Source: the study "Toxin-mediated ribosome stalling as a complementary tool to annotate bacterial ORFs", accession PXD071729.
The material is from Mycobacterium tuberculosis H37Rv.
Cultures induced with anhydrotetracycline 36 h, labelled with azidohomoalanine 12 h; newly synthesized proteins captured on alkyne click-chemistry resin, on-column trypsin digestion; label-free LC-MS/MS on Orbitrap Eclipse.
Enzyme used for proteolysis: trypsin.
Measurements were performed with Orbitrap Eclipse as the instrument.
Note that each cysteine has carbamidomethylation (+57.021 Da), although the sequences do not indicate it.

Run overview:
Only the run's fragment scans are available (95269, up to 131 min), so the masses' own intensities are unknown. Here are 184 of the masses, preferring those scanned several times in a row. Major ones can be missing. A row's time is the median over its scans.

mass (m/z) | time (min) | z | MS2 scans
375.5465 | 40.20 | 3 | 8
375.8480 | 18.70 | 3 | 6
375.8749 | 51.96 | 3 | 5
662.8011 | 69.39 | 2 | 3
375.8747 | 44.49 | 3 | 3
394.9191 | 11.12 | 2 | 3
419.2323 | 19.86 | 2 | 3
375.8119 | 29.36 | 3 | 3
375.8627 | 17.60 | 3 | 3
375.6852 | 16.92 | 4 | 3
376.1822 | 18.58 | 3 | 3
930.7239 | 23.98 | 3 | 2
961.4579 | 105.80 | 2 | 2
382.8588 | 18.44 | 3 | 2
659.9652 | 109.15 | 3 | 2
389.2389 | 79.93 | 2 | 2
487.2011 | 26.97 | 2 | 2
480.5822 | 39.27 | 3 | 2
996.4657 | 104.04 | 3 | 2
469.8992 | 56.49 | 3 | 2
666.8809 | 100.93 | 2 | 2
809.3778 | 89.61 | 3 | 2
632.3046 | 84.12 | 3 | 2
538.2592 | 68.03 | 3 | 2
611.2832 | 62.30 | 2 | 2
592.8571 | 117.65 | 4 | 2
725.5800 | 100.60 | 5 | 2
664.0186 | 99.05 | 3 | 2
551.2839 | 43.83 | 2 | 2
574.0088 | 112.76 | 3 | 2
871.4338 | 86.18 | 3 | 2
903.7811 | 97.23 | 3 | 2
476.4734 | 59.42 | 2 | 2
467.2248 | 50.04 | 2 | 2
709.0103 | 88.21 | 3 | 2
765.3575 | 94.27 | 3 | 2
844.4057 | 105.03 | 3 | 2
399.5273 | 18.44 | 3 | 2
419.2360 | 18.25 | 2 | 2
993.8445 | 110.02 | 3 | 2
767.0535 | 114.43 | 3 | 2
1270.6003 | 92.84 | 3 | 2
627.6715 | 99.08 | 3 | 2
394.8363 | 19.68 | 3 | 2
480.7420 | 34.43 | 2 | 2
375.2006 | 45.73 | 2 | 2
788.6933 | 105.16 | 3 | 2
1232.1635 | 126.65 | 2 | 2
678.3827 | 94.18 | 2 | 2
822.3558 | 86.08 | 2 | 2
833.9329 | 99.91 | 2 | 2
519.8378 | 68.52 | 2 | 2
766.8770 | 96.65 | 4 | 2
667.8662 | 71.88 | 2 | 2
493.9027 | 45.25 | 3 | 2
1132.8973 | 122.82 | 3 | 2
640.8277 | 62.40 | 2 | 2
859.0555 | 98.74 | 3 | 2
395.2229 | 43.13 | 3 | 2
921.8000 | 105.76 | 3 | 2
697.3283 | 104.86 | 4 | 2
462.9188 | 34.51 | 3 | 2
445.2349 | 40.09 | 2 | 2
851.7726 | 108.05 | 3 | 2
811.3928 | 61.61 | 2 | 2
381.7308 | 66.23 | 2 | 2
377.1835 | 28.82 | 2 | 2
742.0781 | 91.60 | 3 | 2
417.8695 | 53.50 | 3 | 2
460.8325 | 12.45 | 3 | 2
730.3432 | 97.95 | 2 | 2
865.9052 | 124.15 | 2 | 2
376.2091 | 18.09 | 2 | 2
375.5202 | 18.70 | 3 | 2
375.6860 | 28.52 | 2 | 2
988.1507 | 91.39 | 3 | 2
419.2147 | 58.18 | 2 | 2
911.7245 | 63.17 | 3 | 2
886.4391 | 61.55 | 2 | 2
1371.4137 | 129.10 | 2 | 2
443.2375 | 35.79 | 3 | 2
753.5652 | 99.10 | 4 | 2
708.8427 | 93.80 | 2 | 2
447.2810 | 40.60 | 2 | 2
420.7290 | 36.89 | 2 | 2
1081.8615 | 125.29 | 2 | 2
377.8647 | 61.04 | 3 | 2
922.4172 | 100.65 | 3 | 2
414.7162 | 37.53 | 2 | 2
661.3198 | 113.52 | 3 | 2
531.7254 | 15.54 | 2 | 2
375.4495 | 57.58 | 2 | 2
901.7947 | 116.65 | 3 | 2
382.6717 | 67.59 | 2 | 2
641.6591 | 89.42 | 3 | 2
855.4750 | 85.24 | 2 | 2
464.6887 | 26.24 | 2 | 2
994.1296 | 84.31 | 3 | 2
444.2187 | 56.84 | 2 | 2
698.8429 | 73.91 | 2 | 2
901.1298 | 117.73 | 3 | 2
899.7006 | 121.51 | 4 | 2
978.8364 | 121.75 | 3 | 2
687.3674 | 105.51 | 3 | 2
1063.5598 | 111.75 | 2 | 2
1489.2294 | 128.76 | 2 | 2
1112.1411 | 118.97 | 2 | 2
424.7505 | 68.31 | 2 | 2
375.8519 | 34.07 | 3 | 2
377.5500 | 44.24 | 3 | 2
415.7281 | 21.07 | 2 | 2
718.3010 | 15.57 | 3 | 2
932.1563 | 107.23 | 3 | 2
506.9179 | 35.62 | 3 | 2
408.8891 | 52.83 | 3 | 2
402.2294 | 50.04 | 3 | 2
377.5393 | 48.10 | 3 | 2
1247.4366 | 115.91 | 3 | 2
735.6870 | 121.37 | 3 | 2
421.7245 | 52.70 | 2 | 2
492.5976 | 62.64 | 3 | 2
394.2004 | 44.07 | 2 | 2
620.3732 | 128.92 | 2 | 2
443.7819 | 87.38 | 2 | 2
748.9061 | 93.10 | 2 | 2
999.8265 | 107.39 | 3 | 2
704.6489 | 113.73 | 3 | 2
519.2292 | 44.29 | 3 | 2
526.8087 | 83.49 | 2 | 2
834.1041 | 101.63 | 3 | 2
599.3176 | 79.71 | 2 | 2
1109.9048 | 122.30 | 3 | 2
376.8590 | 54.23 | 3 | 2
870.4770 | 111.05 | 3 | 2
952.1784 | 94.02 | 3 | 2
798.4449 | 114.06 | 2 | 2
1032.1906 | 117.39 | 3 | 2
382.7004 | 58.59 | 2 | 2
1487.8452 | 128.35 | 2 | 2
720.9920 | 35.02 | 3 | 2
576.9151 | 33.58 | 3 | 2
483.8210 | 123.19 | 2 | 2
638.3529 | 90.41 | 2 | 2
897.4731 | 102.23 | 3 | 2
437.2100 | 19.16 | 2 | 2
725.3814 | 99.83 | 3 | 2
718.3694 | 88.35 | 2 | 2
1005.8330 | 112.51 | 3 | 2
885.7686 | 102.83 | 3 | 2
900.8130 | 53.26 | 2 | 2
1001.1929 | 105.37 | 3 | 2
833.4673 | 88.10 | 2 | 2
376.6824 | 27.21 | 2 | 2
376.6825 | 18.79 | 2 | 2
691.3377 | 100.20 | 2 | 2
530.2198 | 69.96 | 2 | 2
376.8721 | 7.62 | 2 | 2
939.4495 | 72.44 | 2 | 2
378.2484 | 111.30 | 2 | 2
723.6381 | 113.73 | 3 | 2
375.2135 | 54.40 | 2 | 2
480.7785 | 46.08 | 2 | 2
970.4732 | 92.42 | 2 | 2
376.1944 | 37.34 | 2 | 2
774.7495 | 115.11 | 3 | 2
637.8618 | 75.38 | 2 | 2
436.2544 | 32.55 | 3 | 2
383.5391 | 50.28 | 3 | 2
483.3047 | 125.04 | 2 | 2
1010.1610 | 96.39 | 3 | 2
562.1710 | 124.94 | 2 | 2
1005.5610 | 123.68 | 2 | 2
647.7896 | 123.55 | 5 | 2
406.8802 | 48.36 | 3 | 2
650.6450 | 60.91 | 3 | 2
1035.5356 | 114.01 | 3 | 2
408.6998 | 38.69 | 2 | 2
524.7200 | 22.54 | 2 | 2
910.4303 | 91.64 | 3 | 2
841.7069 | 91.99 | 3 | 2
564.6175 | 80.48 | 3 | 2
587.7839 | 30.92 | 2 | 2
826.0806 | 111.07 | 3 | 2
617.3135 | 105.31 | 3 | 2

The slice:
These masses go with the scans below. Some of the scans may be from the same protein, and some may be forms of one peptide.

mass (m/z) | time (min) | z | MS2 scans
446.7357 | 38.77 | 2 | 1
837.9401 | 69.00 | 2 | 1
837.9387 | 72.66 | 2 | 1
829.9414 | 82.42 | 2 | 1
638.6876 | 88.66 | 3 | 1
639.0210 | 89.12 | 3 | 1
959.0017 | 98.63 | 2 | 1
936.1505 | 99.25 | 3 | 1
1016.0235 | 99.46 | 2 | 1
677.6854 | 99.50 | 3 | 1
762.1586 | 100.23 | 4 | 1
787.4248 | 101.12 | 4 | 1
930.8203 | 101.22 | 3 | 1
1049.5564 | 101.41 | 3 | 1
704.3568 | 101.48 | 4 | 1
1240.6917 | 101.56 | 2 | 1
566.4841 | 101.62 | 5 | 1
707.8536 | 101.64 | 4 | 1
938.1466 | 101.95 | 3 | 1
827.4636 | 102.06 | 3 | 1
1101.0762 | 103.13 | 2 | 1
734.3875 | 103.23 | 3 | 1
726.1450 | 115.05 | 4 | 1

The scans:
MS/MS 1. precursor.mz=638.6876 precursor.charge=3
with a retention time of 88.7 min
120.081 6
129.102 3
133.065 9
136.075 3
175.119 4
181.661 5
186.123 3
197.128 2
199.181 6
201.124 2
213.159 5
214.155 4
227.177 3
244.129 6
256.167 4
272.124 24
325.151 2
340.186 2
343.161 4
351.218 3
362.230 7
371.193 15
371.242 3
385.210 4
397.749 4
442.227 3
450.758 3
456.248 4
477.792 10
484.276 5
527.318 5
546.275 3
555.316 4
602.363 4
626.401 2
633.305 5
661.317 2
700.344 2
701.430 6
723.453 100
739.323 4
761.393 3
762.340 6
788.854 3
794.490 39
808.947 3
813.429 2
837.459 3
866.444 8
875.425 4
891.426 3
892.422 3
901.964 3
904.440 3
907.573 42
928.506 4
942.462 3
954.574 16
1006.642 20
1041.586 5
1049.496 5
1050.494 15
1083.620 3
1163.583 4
Annotated peaks: {"175.119": "y1 +R", "602.363": "y5", "701.430": "y6 +V", "351.218": "y6(2+)", "954.574": "y9 +PGV", "477.792": "y9(2+)", "1083.620": "y10 +E", "700.344": "b7-H2O", "813.429": "b8-H2O", "942.462": "b9-H2O", "214.155": "a2", "120.081": "Imm-F"}
Best candidate: QIAFNSGLEPGVVAEKVR
Confidence: good, 90%
Source protein: Chaperonin GroEL 2 (groEL2, P9WPE7)
Apparently also in the isolation window: DGVVLAPALAPVR [z=2] - b3 272.124, b4 371.193, y3 371.242, b5 484.276, b6 555.316, y6 626.401, y7 723.453, y8 794.490, y9 907.573, y10 1006.642

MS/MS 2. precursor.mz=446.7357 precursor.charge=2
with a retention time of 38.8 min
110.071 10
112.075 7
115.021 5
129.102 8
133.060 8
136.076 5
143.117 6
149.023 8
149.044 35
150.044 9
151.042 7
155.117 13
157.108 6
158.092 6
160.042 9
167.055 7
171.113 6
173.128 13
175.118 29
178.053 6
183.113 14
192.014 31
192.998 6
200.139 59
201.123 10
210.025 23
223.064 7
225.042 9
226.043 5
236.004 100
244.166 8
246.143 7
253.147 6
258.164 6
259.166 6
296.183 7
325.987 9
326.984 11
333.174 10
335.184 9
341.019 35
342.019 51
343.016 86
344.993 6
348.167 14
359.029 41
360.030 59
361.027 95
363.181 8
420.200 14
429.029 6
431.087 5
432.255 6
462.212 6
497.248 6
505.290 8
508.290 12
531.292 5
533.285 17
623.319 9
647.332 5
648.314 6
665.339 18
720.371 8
Annotated peaks: {"133.060": "y1 +N", "246.143": "y2 +L", "497.248": "y5 +GHG", "665.339": "y7 +PA", "333.174": "y7(2+)", "647.332": "b7", "648.314": "y7-NH3", "200.139": "a2", "110.071": "Imm-H"}
Best candidate: NLPAGHGLN
Confidence: tentative, 45%
Source protein: Chaperonin GroEL 2 (groEL2, P9WPE7), if the peptide is right

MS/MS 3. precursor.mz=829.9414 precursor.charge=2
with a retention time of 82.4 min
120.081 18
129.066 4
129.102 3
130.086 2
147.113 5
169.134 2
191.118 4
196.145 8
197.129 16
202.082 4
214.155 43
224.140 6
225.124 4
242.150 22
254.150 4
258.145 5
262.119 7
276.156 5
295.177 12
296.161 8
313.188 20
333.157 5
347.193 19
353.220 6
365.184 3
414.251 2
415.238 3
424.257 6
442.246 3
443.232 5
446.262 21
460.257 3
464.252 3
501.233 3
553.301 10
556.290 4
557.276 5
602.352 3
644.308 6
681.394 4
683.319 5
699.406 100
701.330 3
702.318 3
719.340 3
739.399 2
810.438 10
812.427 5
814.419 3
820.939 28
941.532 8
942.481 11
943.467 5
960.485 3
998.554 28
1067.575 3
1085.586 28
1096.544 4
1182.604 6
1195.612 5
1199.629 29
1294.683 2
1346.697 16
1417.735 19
Compared with scan 1, this peptide measures about 255.17 Da lighter. Moved by the same mass: scan 1's y5 to 347.193 (y3 here), y6 to 446.262 (y4 here), y9 to 699.406 (y7 here).
Annotated peaks: {"147.113": "y1 +K", "276.156": "y2 +E", "347.193": "y3 +A", "446.262": "y4 +V", "602.352": "y6 +GV", "699.406": "y7 +P", "941.532": "y9 +LE", "998.554": "y10 +G", "1085.586": "y11 +S", "1199.629": "y12 +N", "1346.697": "y13 +F", "1417.735": "y14 +A", "242.150": "b2 +QI", "313.188": "b3 +A", "460.257": "b4 +F", "960.485": "b9", "129.102": "y1-H2O", "130.086": "y1-NH3", "258.145": "y2-H2O", "681.394": "y7-H2O", "810.438": "y8-H2O", "1067.575": "y11-H2O", "1182.604": "y12-NH3", "224.140": "b2-H2O", "225.124": "b2-NH3", "295.177": "b3-H2O", "296.161": "b3-NH3", "442.246": "b4-H2O", "443.232": "b4-NH3", "556.290": "b5-H2O", "557.276": "b5-NH3", "644.308": "b6-NH3", "701.330": "b7-NH3", "1096.544": "b11-H2O", "1195.612": "b12-H2O", "1294.683": "b13-H2O", "214.155": "a2", "820.939": "p-H2O(2+)", "202.082": "internal NS", "254.150": "internal PGV", "262.119": "internal FN", "333.157": "internal AFN", "353.220": "internal PGVV", "424.257": "internal PGVVA", "553.301": "internal PGVVAE", "120.081": "Imm-F"}
Best candidate: QIAFNSGLEPGVVAEK
Confidence: firm, 99%
Source protein: Chaperonin GroEL 2 (groEL2, P9WPE7)

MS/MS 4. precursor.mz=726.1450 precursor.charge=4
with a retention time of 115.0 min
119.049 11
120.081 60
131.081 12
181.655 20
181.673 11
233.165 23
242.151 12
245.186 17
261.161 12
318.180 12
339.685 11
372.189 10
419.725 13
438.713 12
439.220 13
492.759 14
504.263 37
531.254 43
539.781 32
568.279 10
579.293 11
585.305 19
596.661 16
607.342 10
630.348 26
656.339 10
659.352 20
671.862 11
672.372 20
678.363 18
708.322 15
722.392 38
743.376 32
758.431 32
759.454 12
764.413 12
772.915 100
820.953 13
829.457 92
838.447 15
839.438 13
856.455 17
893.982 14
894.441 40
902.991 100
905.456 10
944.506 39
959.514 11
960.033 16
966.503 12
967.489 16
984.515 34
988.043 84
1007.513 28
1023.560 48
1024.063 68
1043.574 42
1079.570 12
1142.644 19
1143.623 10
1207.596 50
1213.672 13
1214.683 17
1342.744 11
Annotated peaks: {"630.348": "y5", "944.506": "y8 +ADK", "1043.574": "y9 +V", "1142.644": "y10 +V", "1213.672": "y11 +A", "607.342": "y11(2+)", "671.862": "y12(2+) +E", "722.392": "y13(2+) +T", "772.915": "y14(2+) +T", "829.457": "y15(2+) +L", "902.991": "y16(2+) +F", "988.043": "y18(2+) +GL", "1023.560": "y19(2+) +A", "585.305": "b6", "656.339": "b7 +A", "743.376": "b8 +S", "856.455": "b9 +I", "984.515": "b11 +AG", "820.953": "y15-NH3(2+)", "893.982": "y16-H2O(2+)", "568.279": "b6-NH3", "838.447": "b9-H2O", "839.438": "b9-NH3", "966.503": "b11-H2O", "967.489": "b11-NH3", "131.081": "a2", "233.165": "internal LF-CO", "242.151": "internal LQ", "261.161": "internal LF", "318.180": "internal GLF", "120.081": "Imm-F", "1024.063": "y19(2+)+i", "1214.683": "y11+i"}
Best candidate: SALQNAASIAGLFLTTEAVVADKPEKEK
Confidence: firm, 99%
Source protein: Chaperonin GroEL 2 (groEL2, P9WPE7)
Apparently also in the isolation window: HGADVVVTDLAELL [z=2] - y2 245.186, b6 579.293, b7 678.363, b10 1007.513, b12 1207.596

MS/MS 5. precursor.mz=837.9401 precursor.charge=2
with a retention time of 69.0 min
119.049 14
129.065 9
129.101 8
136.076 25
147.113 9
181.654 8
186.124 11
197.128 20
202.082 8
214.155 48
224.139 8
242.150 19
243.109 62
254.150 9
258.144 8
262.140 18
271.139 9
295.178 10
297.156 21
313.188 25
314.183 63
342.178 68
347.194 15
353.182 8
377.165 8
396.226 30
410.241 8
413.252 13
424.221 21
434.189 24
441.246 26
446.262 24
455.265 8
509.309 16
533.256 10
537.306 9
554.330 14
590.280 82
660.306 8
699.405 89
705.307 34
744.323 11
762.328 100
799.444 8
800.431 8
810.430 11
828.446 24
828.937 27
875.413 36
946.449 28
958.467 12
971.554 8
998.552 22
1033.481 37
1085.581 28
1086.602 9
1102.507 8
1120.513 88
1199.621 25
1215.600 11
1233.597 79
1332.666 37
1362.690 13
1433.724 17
Annotated peaks: no assignments
Best candidate: not identified

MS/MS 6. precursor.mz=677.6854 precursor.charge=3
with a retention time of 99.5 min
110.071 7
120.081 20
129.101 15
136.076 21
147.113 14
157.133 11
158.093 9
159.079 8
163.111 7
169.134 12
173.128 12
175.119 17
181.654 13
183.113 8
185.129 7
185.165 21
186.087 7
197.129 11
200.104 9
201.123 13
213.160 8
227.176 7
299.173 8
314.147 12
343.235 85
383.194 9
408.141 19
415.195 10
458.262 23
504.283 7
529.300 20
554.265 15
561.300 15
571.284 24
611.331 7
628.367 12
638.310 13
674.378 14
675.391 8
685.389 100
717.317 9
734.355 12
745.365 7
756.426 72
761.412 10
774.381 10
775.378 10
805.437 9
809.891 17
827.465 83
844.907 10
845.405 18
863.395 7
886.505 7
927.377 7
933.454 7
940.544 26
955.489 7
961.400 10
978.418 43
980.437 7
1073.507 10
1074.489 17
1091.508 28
Annotated peaks: {"147.113": "y1 +K", "343.235": "y3 +PV", "458.262": "y4 +D", "529.300": "y5 +A", "628.367": "y6 +V", "685.389": "y7 +G", "756.426": "y8 +A", "827.465": "y9 +A", "940.544": "y10 +L", "186.087": "b2 +NA", "314.147": "b3 +Q", "415.195": "b4 +T", "571.284": "b6 +GV", "734.355": "b7 +Y", "863.395": "b8 +E", "978.418": "b9 +D", "1091.508": "b10 +L", "129.101": "y1-H2O", "717.317": "b7-NH3", "961.400": "b9-NH3", "158.093": "a2", "157.133": "internal LA-CO", "169.134": "internal PV-CO", "185.129": "internal LA", "197.129": "internal PV", "200.104": "internal AQ", "227.176": "internal LL", "299.173": "internal AAGV", "383.194": "internal VADP", "408.141": "internal YED", "136.076": "Imm-Y"}
Best candidate: NAQTGVYEDLLAAGVADPVK
Confidence: firm, 99%
Source protein: Chaperonin GroEL 2 (groEL2, P9WPE7)

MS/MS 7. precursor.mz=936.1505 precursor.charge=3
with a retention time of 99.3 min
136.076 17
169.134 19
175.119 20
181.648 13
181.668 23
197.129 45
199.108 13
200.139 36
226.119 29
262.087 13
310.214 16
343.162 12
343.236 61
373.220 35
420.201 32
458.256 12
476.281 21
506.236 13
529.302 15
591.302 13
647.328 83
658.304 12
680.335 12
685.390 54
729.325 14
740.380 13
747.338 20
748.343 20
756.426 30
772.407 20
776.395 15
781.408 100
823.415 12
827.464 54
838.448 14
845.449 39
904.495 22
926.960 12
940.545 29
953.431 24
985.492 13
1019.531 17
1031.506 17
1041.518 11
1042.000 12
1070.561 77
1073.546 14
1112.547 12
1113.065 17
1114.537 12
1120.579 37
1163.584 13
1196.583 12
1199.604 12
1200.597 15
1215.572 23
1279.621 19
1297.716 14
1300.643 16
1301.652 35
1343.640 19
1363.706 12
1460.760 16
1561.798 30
Annotated peaks: no assignments
Best candidate: unknown

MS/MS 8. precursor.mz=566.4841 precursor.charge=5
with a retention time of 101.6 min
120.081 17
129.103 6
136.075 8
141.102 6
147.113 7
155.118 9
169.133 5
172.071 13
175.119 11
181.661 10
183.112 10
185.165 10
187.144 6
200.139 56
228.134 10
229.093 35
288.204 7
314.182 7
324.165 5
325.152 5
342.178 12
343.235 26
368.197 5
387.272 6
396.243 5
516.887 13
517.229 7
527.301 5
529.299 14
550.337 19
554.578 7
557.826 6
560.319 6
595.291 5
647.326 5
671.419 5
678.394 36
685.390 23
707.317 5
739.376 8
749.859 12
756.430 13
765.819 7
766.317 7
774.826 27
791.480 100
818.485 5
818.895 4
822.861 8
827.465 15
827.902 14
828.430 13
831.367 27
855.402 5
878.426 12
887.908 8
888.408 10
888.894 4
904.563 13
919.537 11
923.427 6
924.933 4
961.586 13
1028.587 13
Annotated peaks: {"147.113": "y1 +K", "343.235": "y3 +PV", "529.299": "y5 +AD", "685.390": "y7 +GV", "756.430": "y8 +A", "827.465": "y9 +A", "749.859": "y14(2+)", "827.902": "y16(2+) +GV", "878.426": "y17(2+) +T", "228.134": "b2 +NL", "647.326": "b7", "324.165": "b7(2+)", "129.103": "y1-H2O", "818.895": "y16-H2O(2+)", "200.139": "a2", "136.075": "Imm-Y"}
Best candidate: NLPAGHGLNAQTGVYEDLLAAGVADPVK + a calcium ion in place of two protons (+37.947 Da) (site open)
Confidence: tentative, 40%
Source protein: Chaperonin GroEL 2 (groEL2, P9WPE7), if the peptide is right

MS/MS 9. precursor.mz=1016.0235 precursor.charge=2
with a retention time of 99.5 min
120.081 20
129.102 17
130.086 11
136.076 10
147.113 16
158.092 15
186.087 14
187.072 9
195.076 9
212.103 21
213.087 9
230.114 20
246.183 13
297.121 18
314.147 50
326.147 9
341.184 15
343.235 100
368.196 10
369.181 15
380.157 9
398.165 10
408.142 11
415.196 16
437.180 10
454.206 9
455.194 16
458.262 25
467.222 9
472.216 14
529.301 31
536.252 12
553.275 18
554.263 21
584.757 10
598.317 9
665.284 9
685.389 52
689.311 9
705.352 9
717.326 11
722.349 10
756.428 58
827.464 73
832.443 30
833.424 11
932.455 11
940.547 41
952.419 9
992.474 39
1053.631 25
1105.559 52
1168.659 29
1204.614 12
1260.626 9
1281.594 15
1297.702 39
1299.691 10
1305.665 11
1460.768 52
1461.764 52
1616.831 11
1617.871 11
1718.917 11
The same neutral mass as scan 6, at another charge and at about the same time. Shared peaks include that scan's y1, y3, y4, y5, y7, y8, y9 and y10.
Annotated peaks: {"147.113": "y1 +K", "246.183": "y2 +V", "343.235": "y3 +P", "458.262": "y4 +D", "529.301": "y5 +A", "685.389": "y7 +GV", "756.428": "y8 +A", "827.464": "y9 +A", "940.547": "y10 +L", "1053.631": "y11 +L", "1168.659": "y12 +D", "1297.702": "y13 +E", "1460.768": "y14 +Y", "186.087": "b2 +NA", "314.147": "b3 +Q", "415.196": "b4 +T", "472.216": "b5 +G", "129.102": "y1-H2O", "130.086": "y1-NH3", "297.121": "b3-NH3", "398.165": "b4-NH3", "454.206": "b5-H2O", "455.194": "b5-NH3", "553.275": "b6-H2O", "554.263": "b6-NH3", "717.326": "b7-NH3", "158.092": "a2", "187.072": "internal AD", "212.103": "internal QT-H2O", "213.087": "internal DP", "230.114": "internal QT", "408.142": "internal YED", "136.076": "Imm-Y", "1461.764": "y14+i"}
Best candidate: NAQTGVYEDLLAAGVADPVK
Confidence: firm, 99%
Source protein: Chaperonin GroEL 2 (groEL2, P9WPE7)

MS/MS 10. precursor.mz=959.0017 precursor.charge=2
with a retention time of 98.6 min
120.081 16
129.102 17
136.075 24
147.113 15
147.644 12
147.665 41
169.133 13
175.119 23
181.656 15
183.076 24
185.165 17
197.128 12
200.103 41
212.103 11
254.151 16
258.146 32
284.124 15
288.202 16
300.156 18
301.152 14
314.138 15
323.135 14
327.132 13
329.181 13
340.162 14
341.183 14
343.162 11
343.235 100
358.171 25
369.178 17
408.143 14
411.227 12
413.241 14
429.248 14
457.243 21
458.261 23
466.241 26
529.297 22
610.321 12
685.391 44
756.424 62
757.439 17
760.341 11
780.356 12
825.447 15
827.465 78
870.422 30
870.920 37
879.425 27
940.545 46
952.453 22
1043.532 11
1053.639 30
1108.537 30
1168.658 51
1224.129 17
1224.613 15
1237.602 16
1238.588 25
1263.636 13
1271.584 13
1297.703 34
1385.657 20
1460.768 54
Relative to scan 9, this peptide measures about 114.04 Da lighter. Shared peaks include that scan's y7, y8, y9, y10, y11, y12, y13 and y14. Shifted by that mass: that scan's b3 to 200.103 (b2 here), b4 to 301.152 (b3 here), b5 to 358.171 (b4 here).
Annotated peaks: {"147.113": "y1 +K", "343.235": "y3 +PV", "458.261": "y4 +D", "529.297": "y5 +A", "685.391": "y7 +GV", "756.424": "y8 +A", "827.465": "y9 +A", "940.545": "y10 +L", "1053.639": "y11 +L", "1168.658": "y12 +D", "1297.703": "y13 +E", "1460.768": "y14 +Y", "200.103": "b2 +AQ", "301.152": "b3 +T", "358.171": "b4 +G", "457.243": "b5 +V", "129.102": "y1-H2O", "183.076": "b2-NH3", "284.124": "b3-NH3", "340.162": "b4-H2O", "429.248": "a5", "169.133": "internal PV-CO", "197.128": "internal PV", "258.146": "internal TGV", "343.162": "internal GVAD", "408.143": "internal YED", "413.241": "internal DLLA", "136.075": "Imm-Y"}
Best candidate: AQTGVYEDLLAAGVADPVK
Confidence: firm, 99%
Source protein: Chaperonin GroEL 2 (groEL2, P9WPE7)

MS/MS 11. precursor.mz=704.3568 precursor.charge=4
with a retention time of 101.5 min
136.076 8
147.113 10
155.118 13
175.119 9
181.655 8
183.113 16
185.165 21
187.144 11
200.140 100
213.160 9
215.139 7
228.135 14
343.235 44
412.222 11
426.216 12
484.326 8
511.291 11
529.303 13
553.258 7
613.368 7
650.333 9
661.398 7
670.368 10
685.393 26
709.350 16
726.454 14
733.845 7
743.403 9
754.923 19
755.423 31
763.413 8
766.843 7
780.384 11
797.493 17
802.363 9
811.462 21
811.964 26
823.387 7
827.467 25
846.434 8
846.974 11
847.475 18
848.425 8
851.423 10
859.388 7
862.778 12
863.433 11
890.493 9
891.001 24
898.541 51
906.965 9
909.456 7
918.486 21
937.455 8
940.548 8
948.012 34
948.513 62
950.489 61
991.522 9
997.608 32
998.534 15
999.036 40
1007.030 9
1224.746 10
Annotated peaks: {"147.113": "y1 +K", "343.235": "y3 +PV", "553.258": "y5 +AD[Cation:Al]", "709.350": "y7 +GV", "780.384": "y8 +A", "851.423": "y9 +A", "426.216": "y9(2+)", "228.135": "b2 +NL", "200.140": "a2", "136.076": "Imm-Y"}
Best candidate: NLPAGHGLNAQTGVYEDLLAAGVADPVK with an aluminium ion in place of three protons (+23.958 Da); the site is not settled
Confidence: tentative, 40%
Source protein: Chaperonin GroEL 2 (groEL2, P9WPE7), if the peptide is right

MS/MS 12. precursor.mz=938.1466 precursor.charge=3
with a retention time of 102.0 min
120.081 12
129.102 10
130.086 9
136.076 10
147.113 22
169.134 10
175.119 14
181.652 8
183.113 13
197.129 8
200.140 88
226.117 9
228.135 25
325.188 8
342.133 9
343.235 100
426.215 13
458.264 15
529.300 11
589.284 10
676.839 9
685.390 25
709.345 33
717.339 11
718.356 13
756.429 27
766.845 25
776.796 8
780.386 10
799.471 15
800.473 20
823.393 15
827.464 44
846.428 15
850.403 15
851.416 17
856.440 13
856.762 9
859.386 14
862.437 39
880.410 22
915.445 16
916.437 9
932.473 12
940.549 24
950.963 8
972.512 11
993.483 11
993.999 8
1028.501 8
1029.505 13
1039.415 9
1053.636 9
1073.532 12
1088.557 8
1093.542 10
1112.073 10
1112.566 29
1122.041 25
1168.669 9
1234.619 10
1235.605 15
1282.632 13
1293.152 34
Relative to scan 6, this peptide measures about 781.38 Da heavier. Shared peaks include that scan's y1, y3, y4, y5, y7, y8, y9 and y10.
Annotated peaks: {"147.113": "y1 +K", "343.235": "y3 +PV", "458.264": "y4 +D", "529.300": "y5 +A", "685.390": "y7 +GV", "756.429": "y8 +A", "827.464": "y9 +A", "940.549": "y10 +L", "1053.636": "y11 +L", "1168.669": "y12 +D", "1112.073": "y22(2+)", "1293.152": "y26(2+)", "862.437": "y26(3+)", "228.135": "b2 +NL", "325.188": "b3 +P", "880.410": "b17(2+)", "993.483": "b19(2+) +LL", "1235.605": "b25(2+)", "129.102": "y1-H2O", "130.086": "y1-NH3", "856.440": "b9-H2O", "200.140": "a2", "932.473": "p-NH3(3+)", "169.134": "internal PV-CO", "197.129": "internal PV", "226.117": "internal PAG", "136.076": "Imm-Y"}
Best candidate: NLPAGHGLNAQTGVYEDLLAAGVADPVK + a sodium ion in place of a proton (+21.982 Da) (site open)
Confidence: good, 90%
Source protein: Chaperonin GroEL 2 (groEL2, P9WPE7)

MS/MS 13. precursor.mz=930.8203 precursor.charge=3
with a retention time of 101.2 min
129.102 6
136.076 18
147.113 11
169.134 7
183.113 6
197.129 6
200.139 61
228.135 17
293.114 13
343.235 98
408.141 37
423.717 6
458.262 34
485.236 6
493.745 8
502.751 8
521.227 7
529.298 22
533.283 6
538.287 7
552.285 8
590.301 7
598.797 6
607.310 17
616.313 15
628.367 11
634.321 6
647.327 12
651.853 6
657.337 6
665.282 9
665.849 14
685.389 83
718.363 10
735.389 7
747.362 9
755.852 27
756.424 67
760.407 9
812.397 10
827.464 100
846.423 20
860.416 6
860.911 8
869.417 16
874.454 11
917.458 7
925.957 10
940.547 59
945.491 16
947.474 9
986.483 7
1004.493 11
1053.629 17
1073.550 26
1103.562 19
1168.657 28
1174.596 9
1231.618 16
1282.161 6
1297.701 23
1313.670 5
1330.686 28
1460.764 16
Compared with scan 12, this peptide measures about 21.98 Da lighter. Shared peaks include scan 12's y4, y5, y7, y8, y9, y10, y11 and y12. Shifted by that mass, divided by the ion's charge: that scan's b17(2+) to 869.417, y26(2+) to 1282.161.
Annotated peaks: {"147.113": "y1 +K", "343.235": "y3 +PV", "458.262": "y4 +D", "529.298": "y5 +A", "628.367": "y6 +V", "685.389": "y7 +G", "756.424": "y8 +A", "827.464": "y9 +A", "940.547": "y10 +L", "1053.629": "y11 +L", "1168.657": "y12 +D", "1297.701": "y13 +E", "1460.764": "y14 +Y", "1282.161": "y26(2+)", "228.135": "b2 +NL", "590.301": "b6", "647.327": "b7 +G", "760.407": "b8 +L", "874.454": "b9 +N", "945.491": "b10 +A", "1073.550": "b11 +Q", "1174.596": "b12 +T", "1231.618": "b13 +G", "616.313": "b13(2+)", "1330.686": "b14 +V", "665.849": "b14(2+)", "869.417": "b17(2+) +YED", "925.957": "b18(2+) +L", "129.102": "y1-H2O", "607.310": "b13-H2O(2+)", "1313.670": "b14-NH3", "657.337": "b14-NH3(2+)", "860.416": "b17-H2O(2+)", "200.139": "a2", "169.134": "internal PV-CO", "197.129": "internal PV", "293.114": "internal YE", "408.141": "internal YED", "521.227": "internal YEDL", "533.283": "internal PAGHGL", "136.076": "Imm-Y", "860.911": "b17-H2O(2+)+i"}
Best candidate: NLPAGHGLNAQTGVYEDLLAAGVADPVK
Confidence: firm, 99%
Source protein: Chaperonin GroEL 2 (groEL2, P9WPE7)

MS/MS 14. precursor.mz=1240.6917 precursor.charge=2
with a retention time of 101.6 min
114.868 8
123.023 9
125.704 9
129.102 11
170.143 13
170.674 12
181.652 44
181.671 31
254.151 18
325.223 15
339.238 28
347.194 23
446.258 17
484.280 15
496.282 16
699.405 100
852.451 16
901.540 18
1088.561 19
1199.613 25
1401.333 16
Against scan 3, the neutral mass is about 821.50 Da heavier. The peaks in common include scan 3's y3, y4, y7 and y12.
Annotated peaks: {"347.194": "y3 +AEK", "446.258": "y4 +V", "699.405": "y7 +PGV", "1199.613": "y12", "484.280": "b5", "129.102": "y1-H2O", "254.151": "internal PGV", "339.238": "internal PLK"}
Best candidate: VALEAPLKQIAFNSGLEPGVVAEK
Confidence: tentative, 60%
Source protein: Chaperonin GroEL 2 (groEL2, P9WPE7), if the peptide is right

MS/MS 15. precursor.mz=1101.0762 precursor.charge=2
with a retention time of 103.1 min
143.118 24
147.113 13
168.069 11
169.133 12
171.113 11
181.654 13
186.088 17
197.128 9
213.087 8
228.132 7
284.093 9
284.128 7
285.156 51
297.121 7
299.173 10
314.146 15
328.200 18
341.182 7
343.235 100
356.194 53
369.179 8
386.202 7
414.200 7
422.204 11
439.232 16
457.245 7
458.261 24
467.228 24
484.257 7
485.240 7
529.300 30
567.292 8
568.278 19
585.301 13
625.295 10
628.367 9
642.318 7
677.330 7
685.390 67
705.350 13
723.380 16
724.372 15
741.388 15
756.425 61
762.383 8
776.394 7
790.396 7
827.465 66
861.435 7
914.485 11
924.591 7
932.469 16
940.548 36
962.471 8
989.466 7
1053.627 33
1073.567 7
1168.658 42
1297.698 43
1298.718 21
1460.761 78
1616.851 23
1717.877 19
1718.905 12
Compared with scan 6, the neutral mass is about 170.10 Da heavier. The peaks in common include scan 6's y3, y4, y5, y6, y7, y8, y9 and y10. Moved by the same mass: that scan's b2 to 356.194 (b4 here), b3 to 484.257 (b5 here), b4 to 585.301 (b6 here), b6 to 741.388 (b8 here).
Annotated peaks: {"147.113": "y1 +K", "343.235": "y3 +PV", "458.261": "y4 +D", "529.300": "y5 +A", "628.367": "y6 +V", "685.390": "y7 +G", "756.425": "y8 +A", "827.465": "y9 +A", "940.548": "y10 +L", "1053.627": "y11 +L", "1168.658": "y12 +D", "1297.698": "y13 +E", "1460.761": "y14 +Y", "1616.851": "y16 +GV", "171.113": "b2 +GL", "285.156": "b3 +N", "356.194": "b4 +A", "484.257": "b5 +Q", "585.301": "b6 +T", "642.318": "b7 +G", "741.388": "b8 +V", "914.485": "y18-H2O(2+)", "467.228": "b5-NH3", "567.292": "b6-H2O", "568.278": "b6-NH3", "625.295": "b7-NH3", "723.380": "b8-H2O", "724.372": "b8-NH3", "143.118": "a2", "328.200": "a4", "169.133": "internal PV-CO", "186.088": "internal NA", "197.128": "internal PV", "213.087": "internal DP", "228.132": "internal LN", "299.173": "internal LNA", "314.146": "internal NAQ", "386.202": "internal QTGV"}
Best candidate: GLNAQTGVYEDLLAAGVADPVK
Confidence: firm, 99%
Source protein: Chaperonin GroEL 2 (groEL2, P9WPE7)

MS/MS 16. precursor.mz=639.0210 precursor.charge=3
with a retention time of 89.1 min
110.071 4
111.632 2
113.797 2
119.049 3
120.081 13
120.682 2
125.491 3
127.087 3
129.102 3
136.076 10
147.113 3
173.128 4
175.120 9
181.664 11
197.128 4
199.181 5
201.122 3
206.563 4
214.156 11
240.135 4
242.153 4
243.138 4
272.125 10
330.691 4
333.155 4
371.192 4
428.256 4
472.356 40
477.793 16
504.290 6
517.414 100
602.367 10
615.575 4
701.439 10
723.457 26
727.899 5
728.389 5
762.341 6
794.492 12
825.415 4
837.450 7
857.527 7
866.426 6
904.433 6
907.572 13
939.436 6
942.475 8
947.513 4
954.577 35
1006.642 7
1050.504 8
Annotated peaks: {"175.120": "y1 +R", "602.367": "y5", "701.439": "y6 +V", "857.527": "y8 +GV", "954.577": "y9 +P", "477.793": "y9(2+)", "727.899": "y14(2+)", "242.153": "b2 +QI", "942.475": "b9-H2O", "214.156": "a2", "333.155": "internal AFN", "428.256": "internal VAEK", "120.081": "Imm-F"}
Best candidate: QIAFNSGLEPGVVAEKVR with an M+1 precursor
Confidence: good, 90%
Source protein: Chaperonin GroEL 2 (groEL2, P9WPE7)

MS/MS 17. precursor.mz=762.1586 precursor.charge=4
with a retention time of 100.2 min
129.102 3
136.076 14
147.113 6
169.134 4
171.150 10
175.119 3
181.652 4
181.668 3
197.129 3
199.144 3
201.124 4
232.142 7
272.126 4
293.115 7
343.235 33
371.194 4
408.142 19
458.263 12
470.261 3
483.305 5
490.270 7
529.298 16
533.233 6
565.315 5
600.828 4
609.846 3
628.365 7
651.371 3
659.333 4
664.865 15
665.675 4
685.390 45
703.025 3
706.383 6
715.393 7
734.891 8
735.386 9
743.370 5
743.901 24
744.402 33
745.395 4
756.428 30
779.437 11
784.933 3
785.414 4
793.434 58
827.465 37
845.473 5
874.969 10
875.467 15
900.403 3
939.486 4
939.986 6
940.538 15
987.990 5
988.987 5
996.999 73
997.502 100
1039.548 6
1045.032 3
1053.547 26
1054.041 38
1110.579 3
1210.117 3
Compared with scan 13, the neutral mass is about 255.17 Da heavier. Shared peaks include scan 13's y3, y4, y5, y6, y7, y8, y9 and y10. Shifted by that mass, divided by the ion's charge: scan 13's b2 to 483.305 (b4 here), b6 to 845.473 (b8 here), b13(2+) to 743.901 (b15(2+) here), b14(2+) to 793.434 (b16(2+) here), b17(2+) to 996.999 (b19(2+) here).
Annotated peaks: {"147.113": "y1 +K", "343.235": "y3 +PV", "458.263": "y4 +D", "529.298": "y5 +A", "628.365": "y6 +V", "685.390": "y7 +G", "756.428": "y8 +A", "827.465": "y9 +A", "940.538": "y10 +L", "483.305": "b4", "845.473": "b8", "565.315": "b11(2+) +GLN", "600.828": "b12(2+) +A", "664.865": "b13(2+) +Q", "715.393": "b14(2+) +T", "743.901": "b15(2+) +G", "793.434": "b16(2+) +V", "874.969": "b17(2+) +Y", "939.486": "b18(2+) +E", "996.999": "b19(2+) +D", "1053.547": "b20(2+) +L", "129.102": "y1-H2O", "706.383": "b14-H2O(2+)", "734.891": "b15-H2O(2+)", "735.386": "b15-NH3(2+)", "987.990": "b19-H2O(2+)", "1045.032": "b20-NH3(2+)", "169.134": "internal PV-CO", "197.129": "internal PV", "293.115": "internal YE", "408.142": "internal YED", "136.076": "Imm-Y", "744.402": "b15(2+)+i", "875.467": "b17(2+)+i", "939.986": "b18(2+)+i", "997.502": "b19(2+)+i", "1054.041": "b20(2+)+i"}
Best candidate: VRNLPAGHGLNAQTGVYEDLLAAGVADPVK
Confidence: firm, 99%
Source protein: Chaperonin GroEL 2 (groEL2, P9WPE7)

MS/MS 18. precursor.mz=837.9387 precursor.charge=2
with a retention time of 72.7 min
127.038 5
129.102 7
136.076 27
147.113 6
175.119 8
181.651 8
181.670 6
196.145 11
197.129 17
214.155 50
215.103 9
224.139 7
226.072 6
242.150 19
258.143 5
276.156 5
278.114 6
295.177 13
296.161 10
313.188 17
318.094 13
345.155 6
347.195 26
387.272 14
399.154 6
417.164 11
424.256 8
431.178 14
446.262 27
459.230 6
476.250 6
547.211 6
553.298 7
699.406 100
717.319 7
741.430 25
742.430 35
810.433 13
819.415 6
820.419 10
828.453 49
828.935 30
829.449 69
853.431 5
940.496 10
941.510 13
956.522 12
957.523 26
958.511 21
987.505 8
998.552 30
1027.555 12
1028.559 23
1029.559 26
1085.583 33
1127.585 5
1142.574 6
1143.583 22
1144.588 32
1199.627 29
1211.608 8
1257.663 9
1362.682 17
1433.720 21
Annotated peaks: no assignments
Best candidate: none found

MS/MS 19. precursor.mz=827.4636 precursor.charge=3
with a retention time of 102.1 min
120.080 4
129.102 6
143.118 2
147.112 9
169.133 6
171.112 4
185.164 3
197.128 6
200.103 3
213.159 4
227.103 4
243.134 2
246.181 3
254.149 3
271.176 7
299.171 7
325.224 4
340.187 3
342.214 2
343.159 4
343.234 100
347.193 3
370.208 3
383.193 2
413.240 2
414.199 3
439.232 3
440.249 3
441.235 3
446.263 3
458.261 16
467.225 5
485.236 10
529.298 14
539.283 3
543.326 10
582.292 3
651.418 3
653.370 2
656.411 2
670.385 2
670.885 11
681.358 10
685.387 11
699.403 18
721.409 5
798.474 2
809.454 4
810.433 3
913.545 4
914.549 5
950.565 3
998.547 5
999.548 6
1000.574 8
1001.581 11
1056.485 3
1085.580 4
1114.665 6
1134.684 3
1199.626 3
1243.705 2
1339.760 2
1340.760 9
Against scan 3, the neutral mass is about 821.50 Da heavier. Shared peaks include scan 3's y1, y3, y4, y7, y10, y11 and y12. Moved by the same mass: scan 3's b3 to 1134.684 (b11 here).
Annotated peaks: {"147.112": "y1 +K", "347.193": "y3 +AE", "446.263": "y4 +V", "699.403": "y7 +PGV", "998.547": "y10 +GLE", "1085.580": "y11 +S", "1199.626": "y12 +N", "171.112": "b2 +VA", "413.240": "b4 +LE", "950.565": "b9", "1134.684": "b11 +IA", "129.102": "y1-H2O", "810.433": "y8-H2O", "143.118": "a2", "120.080": "Imm-F"}
Best candidate: VALEAPLKQIAFNSGLEPGVVAEK
Confidence: good, 90%
Source protein: Chaperonin GroEL 2 (groEL2, P9WPE7)
Apparently also in the isolation window: LVTPELSGSLLPGITR [z=2] - b2 213.159, y5 543.326, y6 656.411, y9 913.545, y10 1000.574, y13 1339.760

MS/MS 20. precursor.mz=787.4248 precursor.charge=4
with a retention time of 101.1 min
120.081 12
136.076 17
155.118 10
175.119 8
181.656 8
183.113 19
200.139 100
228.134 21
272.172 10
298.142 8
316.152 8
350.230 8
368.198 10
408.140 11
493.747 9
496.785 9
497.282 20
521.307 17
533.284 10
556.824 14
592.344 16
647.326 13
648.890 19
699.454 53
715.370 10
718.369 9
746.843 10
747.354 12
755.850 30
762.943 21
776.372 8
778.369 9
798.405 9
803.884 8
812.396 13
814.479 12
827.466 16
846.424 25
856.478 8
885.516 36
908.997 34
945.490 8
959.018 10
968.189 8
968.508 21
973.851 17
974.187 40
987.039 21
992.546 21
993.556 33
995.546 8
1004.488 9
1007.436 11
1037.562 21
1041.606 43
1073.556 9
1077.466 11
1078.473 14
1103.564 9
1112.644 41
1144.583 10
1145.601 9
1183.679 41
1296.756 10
Against scan 13, this peptide measures about 356.23 Da heavier. Recurring here: that scan's b2, b7, b10 and b11. Moved by the same mass: scan 13's y3 to 699.454 (y6 here), y4 to 814.479 (y7 here), y5 to 885.516 (y8 here), y7 to 1041.606 (y10 here), y8 to 1112.644 (y11 here).
Annotated peaks: {"175.119": "y1 +R", "699.454": "y6", "350.230": "y6(2+)", "814.479": "y7 +D", "885.516": "y8 +A", "1041.606": "y10 +GV", "521.307": "y10(2+)", "1112.644": "y11 +A", "556.824": "y11(2+)", "1183.679": "y12 +A", "592.344": "y12(2+)", "1296.756": "y13 +L", "648.890": "y13(2+)", "762.943": "y15(2+) +DL", "827.466": "y16(2+) +E", "908.997": "y17(2+) +Y", "987.039": "y19(2+) +GV", "1037.562": "y20(2+) +T", "973.851": "y29(3+)", "228.134": "b2 +NL", "647.326": "b7", "945.490": "b10 +LNA", "1073.556": "b11 +Q", "200.139": "a2", "408.140": "internal YED", "533.284": "internal PAGHGL", "136.076": "Imm-Y", "974.187": "y29(3+)+i"}
Best candidate: NLPAGHGLNAQTGVYEDLLAAGVADPVKVTR
Confidence: good, 90%
Source protein: Chaperonin GroEL 2 (groEL2, P9WPE7)

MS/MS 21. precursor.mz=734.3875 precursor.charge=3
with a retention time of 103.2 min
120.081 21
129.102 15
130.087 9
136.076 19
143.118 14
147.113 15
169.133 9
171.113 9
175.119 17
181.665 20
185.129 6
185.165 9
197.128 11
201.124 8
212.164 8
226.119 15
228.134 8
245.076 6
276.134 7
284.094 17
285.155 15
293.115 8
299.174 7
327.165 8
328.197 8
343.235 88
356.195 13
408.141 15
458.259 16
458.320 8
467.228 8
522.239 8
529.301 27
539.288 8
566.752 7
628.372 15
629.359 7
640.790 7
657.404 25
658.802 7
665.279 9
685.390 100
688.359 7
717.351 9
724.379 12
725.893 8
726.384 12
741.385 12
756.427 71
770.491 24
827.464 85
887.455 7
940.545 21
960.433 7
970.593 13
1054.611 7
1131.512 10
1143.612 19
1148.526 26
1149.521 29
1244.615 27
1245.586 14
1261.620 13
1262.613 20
The same neutral mass as scan 15, in a different charge state and at about the same time. The peaks in common include scan 15's y3, y4, y5, y6, y7, y8, y9 and y10.
Annotated peaks: {"147.113": "y1 +K", "343.235": "y3 +PV", "458.259": "y4 +D", "529.301": "y5 +A", "628.372": "y6 +V", "685.390": "y7 +G", "756.427": "y8 +A", "827.464": "y9 +A", "940.545": "y10 +L", "171.113": "b2 +GL", "285.155": "b3 +N", "356.195": "b4 +A", "741.385": "b8", "1148.526": "b11 +YED", "1261.620": "b12 +L", "129.102": "y1-H2O", "130.087": "y1-NH3", "467.228": "b5-NH3", "1131.512": "b11-NH3", "143.118": "a2", "328.197": "a4", "169.133": "internal PV-CO", "185.129": "internal LA", "197.128": "internal PV", "228.134": "internal LN", "245.076": "internal ED", "293.115": "internal YE", "299.174": "internal LNA", "408.141": "internal YED", "136.076": "Imm-Y", "1149.521": "b11+i", "1262.613": "b12+i"}
Best candidate: GLNAQTGVYEDLLAAGVADPVK
Confidence: firm, 99%
Source protein: Chaperonin GroEL 2 (groEL2, P9WPE7)

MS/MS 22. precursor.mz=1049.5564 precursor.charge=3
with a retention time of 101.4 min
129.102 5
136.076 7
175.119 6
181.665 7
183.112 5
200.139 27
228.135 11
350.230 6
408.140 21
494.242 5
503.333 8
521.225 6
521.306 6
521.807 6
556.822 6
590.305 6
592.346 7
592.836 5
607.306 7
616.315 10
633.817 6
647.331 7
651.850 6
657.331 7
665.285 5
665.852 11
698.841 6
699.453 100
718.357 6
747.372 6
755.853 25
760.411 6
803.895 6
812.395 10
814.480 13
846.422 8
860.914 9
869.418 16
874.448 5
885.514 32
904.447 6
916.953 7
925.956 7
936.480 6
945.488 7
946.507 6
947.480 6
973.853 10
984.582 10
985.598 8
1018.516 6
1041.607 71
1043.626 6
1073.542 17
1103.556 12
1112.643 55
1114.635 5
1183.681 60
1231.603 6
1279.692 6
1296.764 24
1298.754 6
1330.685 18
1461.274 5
Same neutral mass as scan 20, in a different charge state and at about the same time. Shared peaks include scan 20's y10, y10(2+), y11, y11(2+), y12, y12(2+), y13 and y29(3+).
Annotated peaks: {"175.119": "y1 +R", "503.333": "y4 +KVT", "699.453": "y6 +PV", "350.230": "y6(2+)", "814.480": "y7 +D", "885.514": "y8 +A", "984.582": "y9 +V", "1041.607": "y10 +G", "521.306": "y10(2+)", "1112.643": "y11 +A", "556.822": "y11(2+)", "1183.681": "y12 +A", "592.346": "y12(2+)", "1296.764": "y13 +L", "973.853": "y29(3+)", "228.135": "b2 +NL", "590.305": "b6", "647.331": "b7 +G", "760.411": "b8 +L", "874.448": "b9 +N", "945.488": "b10 +A", "1073.542": "b11 +Q", "1231.603": "b13 +TG", "616.315": "b13(2+)", "1330.685": "b14 +V", "665.852": "b14(2+)", "747.372": "b15(2+) +Y", "869.418": "b17(2+) +ED", "925.956": "b18(2+) +L", "607.306": "b13-H2O(2+)", "657.331": "b14-NH3(2+)", "916.953": "b18-H2O(2+)", "200.139": "a2", "408.140": "internal YED", "521.225": "internal YEDL", "136.076": "Imm-Y", "521.807": "y10(2+)+i"}
Best candidate: NLPAGHGLNAQTGVYEDLLAAGVADPVKVTR
Confidence: firm, 99%
Source protein: Chaperonin GroEL 2 (groEL2, P9WPE7)

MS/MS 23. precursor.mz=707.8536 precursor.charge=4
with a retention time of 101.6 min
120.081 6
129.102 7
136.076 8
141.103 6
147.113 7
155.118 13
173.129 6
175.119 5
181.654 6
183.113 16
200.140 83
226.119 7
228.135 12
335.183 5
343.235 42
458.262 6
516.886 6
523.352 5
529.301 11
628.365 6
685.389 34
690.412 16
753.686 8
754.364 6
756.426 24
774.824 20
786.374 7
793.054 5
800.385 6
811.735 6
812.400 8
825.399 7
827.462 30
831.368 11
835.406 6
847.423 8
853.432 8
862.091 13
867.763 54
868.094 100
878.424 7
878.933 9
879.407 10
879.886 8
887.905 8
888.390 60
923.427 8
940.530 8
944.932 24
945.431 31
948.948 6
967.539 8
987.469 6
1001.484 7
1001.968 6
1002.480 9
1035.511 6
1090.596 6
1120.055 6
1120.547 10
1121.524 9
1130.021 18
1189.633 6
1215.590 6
Against scan 13, this peptide measures about 37.95 Da heavier. Shared peaks include that scan's y1, y3, y4, y5, y6, y7, y8 and y9. Shifted by that mass, divided by the ion's charge: scan 13's b17(2+) to 888.390, b18(2+) to 944.932.
Annotated peaks: {"147.113": "y1 +K", "343.235": "y3 +PV", "458.262": "y4 +D", "529.301": "y5 +A", "628.365": "y6 +V", "685.389": "y7 +G", "756.426": "y8 +A", "827.462": "y9 +A", "878.424": "y17(2+)", "1120.055": "y22(2+)", "811.735": "y24(3+) +GH", "835.406": "y25(3+) +A", "867.763": "y26(3+) +P", "228.135": "b2 +NL", "888.390": "b17(2+)", "944.932": "b18(2+) +L", "1001.484": "b19(2+) +L", "129.102": "y1-H2O", "879.886": "b17-NH3(2+)", "200.140": "a2", "226.119": "internal PAG", "136.076": "Imm-Y", "868.094": "y26(3+)+i", "878.933": "y17(2+)+i", "945.431": "b18(2+)+i", "1120.547": "y22(2+)+i"}
Best candidate: NLPAGHGLNAQTGVYEDLLAAGVADPVK with a calcium ion in place of two protons (+37.947 Da) (unlocalised)
Confidence: good, 90%
Source protein: Chaperonin GroEL 2 (groEL2, P9WPE7)

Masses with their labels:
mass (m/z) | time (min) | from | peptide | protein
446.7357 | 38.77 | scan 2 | NLPAGHGLN (only a guess) | groEL2, if the peptide is right
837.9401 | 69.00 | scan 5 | unknown | -
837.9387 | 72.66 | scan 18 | unknown | -
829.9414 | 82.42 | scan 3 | QIAFNSGLEPGVVAEK | groEL2
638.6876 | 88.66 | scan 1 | QIAFNSGLEPGVVAEKVR | groEL2
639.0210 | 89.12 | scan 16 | QIAFNSGLEPGVVAEKVR with an M+1 precursor | groEL2
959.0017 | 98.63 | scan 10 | AQTGVYEDLLAAGVADPVK | groEL2
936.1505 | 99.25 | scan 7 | unknown | -
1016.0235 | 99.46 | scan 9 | NAQTGVYEDLLAAGVADPVK | groEL2
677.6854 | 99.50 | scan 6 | NAQTGVYEDLLAAGVADPVK | groEL2
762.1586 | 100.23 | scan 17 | VRNLPAGHGLNAQTGVYEDLLAAGVADPVK | groEL2
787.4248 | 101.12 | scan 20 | NLPAGHGLNAQTGVYEDLLAAGVADPVKVTR | groEL2
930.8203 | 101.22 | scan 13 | NLPAGHGLNAQTGVYEDLLAAGVADPVK | groEL2
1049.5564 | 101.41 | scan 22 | NLPAGHGLNAQTGVYEDLLAAGVADPVKVTR | groEL2
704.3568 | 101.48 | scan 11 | NLPAGHGLNAQTGVYEDLLAAGVADPVK + an aluminium ion in place of three protons (+23.958 Da) (site open) (only a guess) | groEL2, if the peptide is right
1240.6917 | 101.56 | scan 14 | VALEAPLKQIAFNSGLEPGVVAEK (uncertain) | groEL2, if the peptide is right
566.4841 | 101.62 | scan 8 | NLPAGHGLNAQTGVYEDLLAAGVADPVK, carrying a calcium ion in place of two protons (+37.947 Da) at an undetermined site (only a guess) | groEL2, if the peptide is right
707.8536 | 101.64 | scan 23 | NLPAGHGLNAQTGVYEDLLAAGVADPVK plus a calcium ion in place of two protons (+37.947 Da), site not determined | groEL2
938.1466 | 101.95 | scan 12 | NLPAGHGLNAQTGVYEDLLAAGVADPVK with a sodium ion in place of a proton (+21.982 Da) (unlocalised) | groEL2
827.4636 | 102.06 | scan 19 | VALEAPLKQIAFNSGLEPGVVAEK | groEL2
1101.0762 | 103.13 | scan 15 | GLNAQTGVYEDLLAAGVADPVK | groEL2
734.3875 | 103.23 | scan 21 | GLNAQTGVYEDLLAAGVADPVK | groEL2
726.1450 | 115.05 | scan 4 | SALQNAASIAGLFLTTEAVVADKPEKEK | groEL2

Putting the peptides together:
- Scans 1, 3, 4, 6, 9, 10, 12, 13, 15, 16, 17, 19, 20, 21, 22 and 23: 10 peptides of Chaperonin GroEL 2 (groEL2, P9WPE7). These scans cover residues 442-526 of its 540 residues. Scans 2, 8, 11 and 14 may belong here too.